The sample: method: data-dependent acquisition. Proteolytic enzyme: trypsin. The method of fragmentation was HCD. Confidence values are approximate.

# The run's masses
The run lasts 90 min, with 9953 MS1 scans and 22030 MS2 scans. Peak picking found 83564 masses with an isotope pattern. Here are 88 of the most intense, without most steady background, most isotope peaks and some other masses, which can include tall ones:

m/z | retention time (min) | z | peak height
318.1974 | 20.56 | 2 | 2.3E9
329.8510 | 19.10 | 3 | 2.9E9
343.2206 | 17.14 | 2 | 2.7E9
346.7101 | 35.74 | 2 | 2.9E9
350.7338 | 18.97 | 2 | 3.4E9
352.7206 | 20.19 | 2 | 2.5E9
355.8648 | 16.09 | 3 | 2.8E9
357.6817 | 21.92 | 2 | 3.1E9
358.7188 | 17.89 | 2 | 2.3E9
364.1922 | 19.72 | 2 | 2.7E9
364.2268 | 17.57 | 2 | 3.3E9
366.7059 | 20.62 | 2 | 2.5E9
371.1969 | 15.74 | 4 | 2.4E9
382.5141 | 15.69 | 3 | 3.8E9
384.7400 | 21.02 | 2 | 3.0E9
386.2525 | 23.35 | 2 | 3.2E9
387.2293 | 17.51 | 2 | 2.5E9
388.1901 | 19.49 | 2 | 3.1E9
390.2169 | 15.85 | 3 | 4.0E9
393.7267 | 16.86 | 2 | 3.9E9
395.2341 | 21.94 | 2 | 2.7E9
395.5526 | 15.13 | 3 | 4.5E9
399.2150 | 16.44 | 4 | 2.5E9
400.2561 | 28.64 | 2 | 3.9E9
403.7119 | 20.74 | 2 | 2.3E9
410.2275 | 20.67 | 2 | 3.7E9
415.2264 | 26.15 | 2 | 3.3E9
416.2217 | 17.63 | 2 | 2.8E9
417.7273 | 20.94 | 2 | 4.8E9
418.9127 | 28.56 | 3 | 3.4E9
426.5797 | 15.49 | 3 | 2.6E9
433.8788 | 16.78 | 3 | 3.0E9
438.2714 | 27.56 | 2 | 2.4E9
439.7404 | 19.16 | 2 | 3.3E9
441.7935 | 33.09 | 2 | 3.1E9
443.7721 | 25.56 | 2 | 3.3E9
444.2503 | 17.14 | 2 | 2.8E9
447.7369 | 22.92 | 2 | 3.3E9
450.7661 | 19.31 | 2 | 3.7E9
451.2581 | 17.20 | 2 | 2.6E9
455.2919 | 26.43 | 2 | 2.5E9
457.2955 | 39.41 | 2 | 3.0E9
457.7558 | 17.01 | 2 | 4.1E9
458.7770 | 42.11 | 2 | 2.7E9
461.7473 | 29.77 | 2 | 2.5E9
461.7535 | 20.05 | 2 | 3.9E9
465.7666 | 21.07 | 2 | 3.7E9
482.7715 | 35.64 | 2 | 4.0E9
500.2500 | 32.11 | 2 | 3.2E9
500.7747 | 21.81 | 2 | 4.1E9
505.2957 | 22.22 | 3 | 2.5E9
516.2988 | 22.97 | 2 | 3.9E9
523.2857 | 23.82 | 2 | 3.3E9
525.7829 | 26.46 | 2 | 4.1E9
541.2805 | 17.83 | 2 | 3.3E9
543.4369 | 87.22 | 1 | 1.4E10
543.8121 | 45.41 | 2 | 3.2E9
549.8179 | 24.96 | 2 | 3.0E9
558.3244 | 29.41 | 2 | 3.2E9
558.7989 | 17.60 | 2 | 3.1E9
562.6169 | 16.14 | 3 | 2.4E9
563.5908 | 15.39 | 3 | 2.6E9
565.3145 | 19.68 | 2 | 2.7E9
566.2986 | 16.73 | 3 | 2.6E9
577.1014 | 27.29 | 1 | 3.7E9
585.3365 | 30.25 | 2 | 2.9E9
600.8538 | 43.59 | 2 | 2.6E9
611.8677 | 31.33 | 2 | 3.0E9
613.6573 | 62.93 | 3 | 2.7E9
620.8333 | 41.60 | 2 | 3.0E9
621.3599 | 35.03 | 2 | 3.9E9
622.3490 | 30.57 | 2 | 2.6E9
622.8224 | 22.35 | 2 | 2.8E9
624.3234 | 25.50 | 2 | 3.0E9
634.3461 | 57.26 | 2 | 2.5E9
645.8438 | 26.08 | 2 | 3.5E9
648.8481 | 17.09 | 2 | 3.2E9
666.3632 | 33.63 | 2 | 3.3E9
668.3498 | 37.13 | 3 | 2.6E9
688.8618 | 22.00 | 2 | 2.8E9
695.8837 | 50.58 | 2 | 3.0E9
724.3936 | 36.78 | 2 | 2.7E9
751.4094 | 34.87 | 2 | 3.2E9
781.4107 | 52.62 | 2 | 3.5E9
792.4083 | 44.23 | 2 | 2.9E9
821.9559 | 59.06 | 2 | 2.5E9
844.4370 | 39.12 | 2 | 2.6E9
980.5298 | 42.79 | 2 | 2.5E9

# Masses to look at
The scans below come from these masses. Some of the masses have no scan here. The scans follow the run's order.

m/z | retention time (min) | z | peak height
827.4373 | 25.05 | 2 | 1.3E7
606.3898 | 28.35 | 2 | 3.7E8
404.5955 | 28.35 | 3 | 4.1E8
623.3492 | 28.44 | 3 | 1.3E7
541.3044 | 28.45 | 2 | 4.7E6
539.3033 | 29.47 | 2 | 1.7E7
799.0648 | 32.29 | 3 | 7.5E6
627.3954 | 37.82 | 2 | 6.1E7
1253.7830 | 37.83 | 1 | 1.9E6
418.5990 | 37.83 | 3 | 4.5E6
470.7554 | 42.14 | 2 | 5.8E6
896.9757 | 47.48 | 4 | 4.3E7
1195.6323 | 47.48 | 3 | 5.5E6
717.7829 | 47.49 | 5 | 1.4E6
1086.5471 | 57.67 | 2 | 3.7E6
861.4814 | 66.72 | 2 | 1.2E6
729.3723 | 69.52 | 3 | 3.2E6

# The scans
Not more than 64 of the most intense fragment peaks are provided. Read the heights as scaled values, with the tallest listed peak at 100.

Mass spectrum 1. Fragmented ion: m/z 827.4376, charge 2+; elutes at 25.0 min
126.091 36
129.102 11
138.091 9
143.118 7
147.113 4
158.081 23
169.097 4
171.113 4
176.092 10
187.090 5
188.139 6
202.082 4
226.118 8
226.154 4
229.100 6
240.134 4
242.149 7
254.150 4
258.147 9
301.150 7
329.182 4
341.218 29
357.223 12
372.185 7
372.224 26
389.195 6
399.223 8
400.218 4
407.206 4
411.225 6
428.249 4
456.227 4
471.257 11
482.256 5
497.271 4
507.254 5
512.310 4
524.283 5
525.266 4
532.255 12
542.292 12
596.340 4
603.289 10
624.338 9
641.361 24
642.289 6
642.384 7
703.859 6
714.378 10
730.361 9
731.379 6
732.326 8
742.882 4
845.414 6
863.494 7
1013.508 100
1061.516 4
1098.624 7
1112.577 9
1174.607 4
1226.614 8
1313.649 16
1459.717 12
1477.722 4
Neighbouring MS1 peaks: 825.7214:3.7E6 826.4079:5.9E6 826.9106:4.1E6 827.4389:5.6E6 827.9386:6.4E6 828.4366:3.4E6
What it could be:
#1 VAK[+42.0106]SNVPALEAC[+57.0215]PQK - strong
Assignments:
147.113  y1
372.224  y3
532.255  y4
603.289  y5
845.414  y7
1013.508  y9
507.254  y9++
1112.577  y10
1226.614  y11
1313.649  y12
171.113  b2
341.218  b3
428.249  b4
542.292  b5
641.361  b6
129.102  y1-H2O
258.147  y2-NH3
411.225  b4-NH3
524.283  b5-H2O
525.266  b5-NH3
624.338  b6-NH3
143.118  a2
169.097  int. PA
202.082  int. SN
226.118  int. PQ
242.149  int. AK[+42.0106]
301.150  int. SNV
329.182  int. AK[+42.0106]S
372.185  int. K[+42.0106]SN
471.257  int. K[+42.0106]SNV
642.289  int. PALEAC[+57.0215]
126.091  immonium K(ac)-NH3

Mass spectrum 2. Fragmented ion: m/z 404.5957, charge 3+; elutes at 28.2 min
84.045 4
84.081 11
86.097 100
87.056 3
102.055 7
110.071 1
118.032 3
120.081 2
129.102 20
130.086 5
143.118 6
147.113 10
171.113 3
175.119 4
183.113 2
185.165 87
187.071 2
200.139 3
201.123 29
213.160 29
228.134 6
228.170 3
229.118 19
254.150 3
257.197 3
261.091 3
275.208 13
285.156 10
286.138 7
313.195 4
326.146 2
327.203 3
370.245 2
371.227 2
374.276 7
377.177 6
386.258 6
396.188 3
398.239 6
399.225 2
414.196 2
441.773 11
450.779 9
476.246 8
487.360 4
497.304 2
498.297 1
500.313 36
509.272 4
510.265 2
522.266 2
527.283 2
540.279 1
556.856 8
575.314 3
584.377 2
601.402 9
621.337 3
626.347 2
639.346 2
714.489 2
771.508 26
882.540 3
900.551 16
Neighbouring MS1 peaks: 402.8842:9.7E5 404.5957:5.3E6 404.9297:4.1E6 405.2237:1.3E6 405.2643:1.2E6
What it could be:
#1 VIVEGINLVKK - very strong
Assignments:
147.113  y1
275.208  y2
374.276  y3
487.360  y4
601.402  y5
714.489  y6
771.508  y7
386.258  y7++
900.551  y8
450.779  y8++
500.313  y9++
556.856  y10++
213.160  b2
129.102  y1-H2O
130.086  y1-NH3
257.197  y2-H2O
584.377  y5-NH3
882.540  y8-H2O
441.773  y8-H2O++
185.165  a2
143.118  int. GI-CO
171.113  int. GI
187.071  int. EG
200.139  int. IN-CO
201.123  int. VE-CO
228.134  int. IN
228.170  int. VK
229.118  int. VE
285.156  int. GIN
286.138  int. VEG
327.203  int. NLV
398.239  int. GINL
399.225  int. IVEG
414.196  int. EGIN
84.045  immonium E-H2O
84.081  immonium K-NH3
86.097  immonium L/I
87.056  immonium N
102.055  immonium E

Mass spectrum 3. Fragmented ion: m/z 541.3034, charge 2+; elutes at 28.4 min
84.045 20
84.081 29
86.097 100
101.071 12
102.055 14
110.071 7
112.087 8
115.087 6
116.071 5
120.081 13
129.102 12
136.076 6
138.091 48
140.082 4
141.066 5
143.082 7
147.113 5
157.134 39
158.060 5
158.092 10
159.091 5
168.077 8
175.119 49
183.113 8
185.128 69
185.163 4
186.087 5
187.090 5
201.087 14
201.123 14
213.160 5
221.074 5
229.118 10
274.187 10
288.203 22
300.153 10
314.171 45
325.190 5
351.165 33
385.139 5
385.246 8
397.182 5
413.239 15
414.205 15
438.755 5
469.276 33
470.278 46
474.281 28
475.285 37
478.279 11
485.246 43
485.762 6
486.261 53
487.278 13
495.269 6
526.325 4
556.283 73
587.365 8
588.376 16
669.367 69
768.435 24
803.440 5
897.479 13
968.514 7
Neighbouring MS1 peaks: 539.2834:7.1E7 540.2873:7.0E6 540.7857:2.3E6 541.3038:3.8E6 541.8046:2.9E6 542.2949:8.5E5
What it could be:
#1 LAEVLAAAN[-17.0265]AR - moderate
Assignments:
175.119  y1
414.205  y4
485.246  y5
556.283  y6
669.367  y7
768.435  y8
897.479  y9
968.514  y10
185.128  b2
314.171  b3
413.239  b4
526.325  b5
158.092  y1-NH3
397.182  y4-NH3
157.134  a2
385.246  a4
115.087  int. AA-CO
143.082  int. AA
185.163  int. VL-CO
201.087  int. AE
201.123  int. EV-CO
213.160  int. VL
229.118  int. EV
300.153  int. AEV
84.045  immonium E-H2O
86.097  immonium L/I
102.055  immonium E
112.087  immonium R-NH3

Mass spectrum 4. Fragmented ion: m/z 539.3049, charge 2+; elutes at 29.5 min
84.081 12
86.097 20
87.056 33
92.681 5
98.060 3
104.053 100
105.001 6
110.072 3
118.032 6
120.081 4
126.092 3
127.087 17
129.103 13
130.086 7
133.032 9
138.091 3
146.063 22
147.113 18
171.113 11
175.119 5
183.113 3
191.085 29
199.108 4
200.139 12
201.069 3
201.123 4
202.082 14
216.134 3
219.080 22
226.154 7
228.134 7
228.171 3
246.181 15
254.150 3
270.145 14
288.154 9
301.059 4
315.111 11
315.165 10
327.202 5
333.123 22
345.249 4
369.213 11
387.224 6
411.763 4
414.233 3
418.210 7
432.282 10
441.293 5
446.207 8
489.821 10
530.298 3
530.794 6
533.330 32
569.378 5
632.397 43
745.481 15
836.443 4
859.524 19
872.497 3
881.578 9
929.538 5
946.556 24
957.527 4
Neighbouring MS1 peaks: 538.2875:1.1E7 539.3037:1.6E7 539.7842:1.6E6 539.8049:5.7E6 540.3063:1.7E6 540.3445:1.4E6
What it could be:
#1 MSNLVTSVVK - very strong
Assignments:
147.113  y1
246.181  y2
345.249  y3
432.282  y4
533.330  y5
632.397  y6
745.481  y7
859.524  y8
946.556  y9
219.080  b2
333.123  b3
446.207  b4
129.103  y1-H2O
130.086  y1-NH3
228.171  y2-H2O
929.538  y9-NH3
201.069  b2-H2O
315.111  b3-H2O
191.085  a2
418.210  a4
530.298  precursor-H2O++
530.794  precursor-NH3++
183.113  int. VT-H2O
200.139  int. NL-CO
201.123  int. VT
202.082  int. SN
228.134  int. NL
270.145  int. VTS-H2O
288.154  int. VTS
315.165  int. SNL
327.202  int. NLV
387.224  int. VTSV
414.233  int. SNLV
84.081  immonium K-NH3
86.097  immonium L/I
87.056  immonium N
104.053  immonium M

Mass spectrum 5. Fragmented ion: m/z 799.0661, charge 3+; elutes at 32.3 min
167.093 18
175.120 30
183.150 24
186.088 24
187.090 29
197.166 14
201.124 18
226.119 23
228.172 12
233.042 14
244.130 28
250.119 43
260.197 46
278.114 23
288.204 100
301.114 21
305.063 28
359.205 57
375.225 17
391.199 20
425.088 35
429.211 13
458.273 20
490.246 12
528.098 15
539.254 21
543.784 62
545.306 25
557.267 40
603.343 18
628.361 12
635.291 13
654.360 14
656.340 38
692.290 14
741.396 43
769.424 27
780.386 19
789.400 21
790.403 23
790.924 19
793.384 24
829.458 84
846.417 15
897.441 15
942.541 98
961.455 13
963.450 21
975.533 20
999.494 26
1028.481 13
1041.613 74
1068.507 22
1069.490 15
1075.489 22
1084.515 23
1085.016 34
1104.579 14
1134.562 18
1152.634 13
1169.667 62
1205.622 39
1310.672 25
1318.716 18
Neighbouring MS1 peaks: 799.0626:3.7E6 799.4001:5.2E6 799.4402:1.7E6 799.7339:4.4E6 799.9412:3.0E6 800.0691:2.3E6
What it could be:
#1 KVLESAIANAEH[+57.0215]NDGADIDDLK - moderate
Assignments:
260.197  y2
375.225  y3
490.246  y4
603.343  y5
789.400  y7
846.417  y8
961.455  y9
1075.489  y10
635.291  y11++
963.450  y18++
1084.515  y20++
228.172  b2
628.361  b6
1068.507  b20++
793.384  precursor-NH3+++
1085.016  y20++ iso1

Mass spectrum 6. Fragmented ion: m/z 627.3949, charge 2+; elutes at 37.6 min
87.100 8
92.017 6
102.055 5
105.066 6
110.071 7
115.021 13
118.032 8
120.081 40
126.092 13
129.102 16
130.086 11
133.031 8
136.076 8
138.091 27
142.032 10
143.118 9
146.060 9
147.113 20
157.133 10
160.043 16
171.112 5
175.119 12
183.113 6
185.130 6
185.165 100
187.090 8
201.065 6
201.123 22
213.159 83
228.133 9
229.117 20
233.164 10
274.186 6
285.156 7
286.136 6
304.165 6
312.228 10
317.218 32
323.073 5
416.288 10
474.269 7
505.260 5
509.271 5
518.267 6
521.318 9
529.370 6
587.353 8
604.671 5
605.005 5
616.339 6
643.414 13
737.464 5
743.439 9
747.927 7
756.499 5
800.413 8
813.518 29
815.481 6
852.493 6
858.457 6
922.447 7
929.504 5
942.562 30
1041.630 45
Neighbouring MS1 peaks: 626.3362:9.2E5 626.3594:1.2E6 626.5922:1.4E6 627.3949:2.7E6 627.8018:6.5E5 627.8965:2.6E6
Against scan 2, this peptide measures about 42.01 Da heavier. The peaks in common include that scan's b2 and y1. Moved by the same mass: that scan's y2 to 317.218, y3 to 416.288, y4 to 529.370, y5 to 643.414, y6 to 756.499.
What it could be:
#1 VIVEGINLVK[+42.0106]K - strong
Assignments:
147.113  y1
317.218  y2
416.288  y3
529.370  y4
643.414  y5
756.499  y6
813.518  y7
942.562  y8
1041.630  y9
521.318  y9++
213.159  b2
312.228  b3
129.102  y1-H2O
130.086  y1-NH3
185.165  a2
171.112  int. GI
201.123  int. VE-CO
228.133  int. IN
229.117  int. VE
285.156  int. GIN
102.055  immonium E
126.092  immonium K(ac)-NH3
143.118  immonium K(ac)

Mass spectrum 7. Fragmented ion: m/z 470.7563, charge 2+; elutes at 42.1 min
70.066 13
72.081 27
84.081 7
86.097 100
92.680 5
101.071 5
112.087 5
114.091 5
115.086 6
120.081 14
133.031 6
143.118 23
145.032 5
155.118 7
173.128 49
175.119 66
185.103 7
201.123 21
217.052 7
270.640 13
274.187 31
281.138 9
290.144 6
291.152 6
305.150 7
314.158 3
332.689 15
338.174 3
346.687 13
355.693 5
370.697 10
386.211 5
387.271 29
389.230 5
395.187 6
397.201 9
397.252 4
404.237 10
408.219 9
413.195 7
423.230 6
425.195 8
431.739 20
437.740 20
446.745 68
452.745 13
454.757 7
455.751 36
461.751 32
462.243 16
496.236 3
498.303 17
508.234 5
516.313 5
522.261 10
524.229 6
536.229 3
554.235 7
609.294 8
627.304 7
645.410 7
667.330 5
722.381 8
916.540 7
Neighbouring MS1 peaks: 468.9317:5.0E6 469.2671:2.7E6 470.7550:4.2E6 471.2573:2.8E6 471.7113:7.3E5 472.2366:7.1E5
What it could be:
#1 SILSELVR with an aluminium ion in place of three protons (+23.958 Da); the site is not settled - strong
Assignments:
175.119  y1
274.187  y2
387.271  y3
270.640  y4++
627.304  y5
314.158  y5++
370.697  y6++
201.123  b2
554.235  b5
667.330  b6
522.261  y4-H2O
609.294  y5-H2O
305.150  y5-H2O++
722.381  y6-H2O
536.229  b5-H2O
173.128  a2
461.751  precursor-H2O++
462.243  precursor-NH3++
72.081  immonium V
86.097  immonium L/I
112.087  immonium R-NH3

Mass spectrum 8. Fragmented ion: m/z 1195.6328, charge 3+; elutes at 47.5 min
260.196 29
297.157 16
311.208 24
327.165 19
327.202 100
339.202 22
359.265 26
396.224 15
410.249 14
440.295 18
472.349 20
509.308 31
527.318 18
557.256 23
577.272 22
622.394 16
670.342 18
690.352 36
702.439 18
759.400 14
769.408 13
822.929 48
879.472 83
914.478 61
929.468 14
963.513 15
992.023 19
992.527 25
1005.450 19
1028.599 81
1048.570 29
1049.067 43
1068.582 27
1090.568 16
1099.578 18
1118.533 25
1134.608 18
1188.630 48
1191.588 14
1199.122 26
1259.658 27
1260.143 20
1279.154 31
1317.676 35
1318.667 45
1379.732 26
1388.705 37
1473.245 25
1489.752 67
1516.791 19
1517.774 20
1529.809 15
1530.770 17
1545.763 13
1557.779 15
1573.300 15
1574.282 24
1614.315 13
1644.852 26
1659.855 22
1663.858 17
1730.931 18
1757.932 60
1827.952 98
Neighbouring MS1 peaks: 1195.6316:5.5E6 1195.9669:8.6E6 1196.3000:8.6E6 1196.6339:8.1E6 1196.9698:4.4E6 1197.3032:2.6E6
What it could be:
#1 VINLSLGFSHPVDHQLPAGITAEC[+57.0215]PTQTEIVLK - very strong
Assignments:
260.196  y2
359.265  y3
472.349  y4
702.439  y6
1028.599  y9
1188.630  y10
1317.676  y11
1388.705  y12
1489.752  y13
1659.855  y15
1827.952  y17
914.478  y17++
1473.245  y27++
1573.300  y29++
327.202  b3
527.318  b5
1068.582  b10
1379.732  b13
1516.791  b14
1644.852  b15
822.929  b15++
1757.932  b16
879.472  b16++
963.513  b18++
992.023  b19++
1048.570  b20++
1134.608  b22++
1199.122  b23++
1279.154  b24++
509.308  b5-H2O
622.394  b6-H2O
1090.568  b21-NH3++
1318.667  b25-H2O++
327.165  int. PTQ
339.202  int. QLP
557.256  int. PTQTE
577.272  int. PVDHQ
670.342  int. PTQTEI
690.352  int. PVDHQL
992.527  b19++ iso1
1049.067  b20++ iso1

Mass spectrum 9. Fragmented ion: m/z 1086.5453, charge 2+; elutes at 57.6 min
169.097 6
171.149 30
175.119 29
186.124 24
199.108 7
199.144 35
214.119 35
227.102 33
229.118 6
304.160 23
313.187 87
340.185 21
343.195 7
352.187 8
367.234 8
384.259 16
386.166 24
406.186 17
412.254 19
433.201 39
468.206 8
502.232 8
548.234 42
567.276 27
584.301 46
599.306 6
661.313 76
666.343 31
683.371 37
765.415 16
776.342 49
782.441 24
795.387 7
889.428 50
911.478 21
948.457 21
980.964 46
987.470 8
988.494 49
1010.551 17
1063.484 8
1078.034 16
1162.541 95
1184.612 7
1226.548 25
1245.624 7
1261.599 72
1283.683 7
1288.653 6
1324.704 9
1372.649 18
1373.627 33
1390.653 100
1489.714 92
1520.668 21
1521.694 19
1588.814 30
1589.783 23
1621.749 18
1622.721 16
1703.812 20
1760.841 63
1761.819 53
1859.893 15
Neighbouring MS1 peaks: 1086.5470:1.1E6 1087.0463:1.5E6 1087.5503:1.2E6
What it could be: unassigned

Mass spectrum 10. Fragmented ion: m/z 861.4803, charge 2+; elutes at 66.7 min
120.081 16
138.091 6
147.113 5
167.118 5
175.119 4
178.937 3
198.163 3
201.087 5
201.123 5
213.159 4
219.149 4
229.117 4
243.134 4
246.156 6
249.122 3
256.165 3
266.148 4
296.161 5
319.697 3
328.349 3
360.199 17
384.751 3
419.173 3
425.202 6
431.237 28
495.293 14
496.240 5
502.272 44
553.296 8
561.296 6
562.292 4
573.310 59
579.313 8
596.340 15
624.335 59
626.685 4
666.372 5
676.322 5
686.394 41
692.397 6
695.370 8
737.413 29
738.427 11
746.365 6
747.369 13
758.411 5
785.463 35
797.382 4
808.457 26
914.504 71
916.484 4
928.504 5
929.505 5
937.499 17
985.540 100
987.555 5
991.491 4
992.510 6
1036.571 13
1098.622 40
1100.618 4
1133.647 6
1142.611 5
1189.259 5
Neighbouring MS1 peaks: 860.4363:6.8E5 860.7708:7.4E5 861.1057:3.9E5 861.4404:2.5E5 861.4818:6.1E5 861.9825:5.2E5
What it could be:
#1 AELE[-18.0106]AKLAEVLAAANAR - moderate
#2 AE[-18.0106]LEAKLAEVLAAANAR - very weak
Assignments (top candidate):
175.119  y1
246.156  y2
360.199  y3
431.237  y4
502.272  y5
573.310  y6
686.394  y7
785.463  y8
914.504  y9
985.540  y10
1098.622  y11
201.087  b2
425.202  b4
496.240  b5
624.335  b6
737.413  b7
808.457  b8
937.499  b9
1036.571  b10
296.161  b3-H2O
596.340  a6
201.123  int. EV-CO
213.159  int. VL
229.117  int. EV
243.134  int. EL
256.165  int. LAA

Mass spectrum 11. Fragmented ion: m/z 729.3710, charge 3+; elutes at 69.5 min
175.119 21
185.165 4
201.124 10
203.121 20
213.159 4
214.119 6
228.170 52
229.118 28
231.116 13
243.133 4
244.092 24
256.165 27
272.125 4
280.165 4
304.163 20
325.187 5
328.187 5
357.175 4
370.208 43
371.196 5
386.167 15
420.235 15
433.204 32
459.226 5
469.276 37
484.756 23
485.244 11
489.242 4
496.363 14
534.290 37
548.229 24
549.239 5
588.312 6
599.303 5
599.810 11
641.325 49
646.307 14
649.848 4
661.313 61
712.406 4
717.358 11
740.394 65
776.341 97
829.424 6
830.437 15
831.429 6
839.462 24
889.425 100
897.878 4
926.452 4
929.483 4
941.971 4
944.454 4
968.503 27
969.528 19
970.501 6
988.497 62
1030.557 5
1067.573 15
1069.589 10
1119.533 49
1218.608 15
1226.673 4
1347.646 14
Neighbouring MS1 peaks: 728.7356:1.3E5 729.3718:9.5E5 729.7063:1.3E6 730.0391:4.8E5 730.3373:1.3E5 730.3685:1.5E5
What it could be:
#1 [+57.0215]-VVNVGDVVEVMVLDIDEER - moderate
Assignments:
175.119  y1
304.163  y2
433.204  y3
548.229  y4
661.313  y5
776.341  y6
889.425  y7
988.497  y8
1119.533  y9
1218.608  y10
1347.646  y11
256.165  b2
370.208  b3
469.276  b4
641.325  b6
740.394  b7
839.462  b8
968.503  b9
1067.573  b10
228.170  a2
185.165  int. VL-CO
201.124  int. VE-CO
203.121  int. VM-CO
213.159  int. VL
214.119  int. VN
229.118  int. VE
231.116  int. VM
272.125  int. VGD
328.187  int. VVE
386.167  int. NVGD
459.226  int. VEVM

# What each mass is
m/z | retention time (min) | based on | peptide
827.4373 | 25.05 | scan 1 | VAK[+42.0106]SNVPALEAC[+57.0215]PQK
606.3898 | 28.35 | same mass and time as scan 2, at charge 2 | VIVEGINLVKK
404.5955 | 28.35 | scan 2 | VIVEGINLVKK
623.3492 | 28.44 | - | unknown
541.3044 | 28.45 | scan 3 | LAEVLAAAN[-17.0265]AR (uncertain)
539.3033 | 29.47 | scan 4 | MSNLVTSVVK
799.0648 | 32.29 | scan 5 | KVLESAIANAEH[+57.0215]NDGADIDDLK (uncertain)
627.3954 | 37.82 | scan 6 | VIVEGINLVK[+42.0106]K
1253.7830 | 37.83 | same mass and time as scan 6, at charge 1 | VIVEGINLVK[+42.0106]K
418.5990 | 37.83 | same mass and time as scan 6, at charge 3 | VIVEGINLVK[+42.0106]K
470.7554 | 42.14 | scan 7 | SILSELVR plus an aluminium ion in place of three protons (+23.958 Da), site not determined
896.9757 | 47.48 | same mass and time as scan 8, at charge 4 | VINLSLGFSHPVDHQLPAGITAEC[+57.0215]PTQTEIVLK
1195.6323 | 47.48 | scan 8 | VINLSLGFSHPVDHQLPAGITAEC[+57.0215]PTQTEIVLK
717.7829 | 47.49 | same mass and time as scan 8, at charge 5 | VINLSLGFSHPVDHQLPAGITAEC[+57.0215]PTQTEIVLK
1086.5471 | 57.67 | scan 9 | unknown
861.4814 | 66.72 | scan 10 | AELE[-18.0106]AKLAEVLAAANAR (uncertain)
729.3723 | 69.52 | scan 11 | [+57.0215]-VVNVGDVVEVMVLDIDEER (uncertain)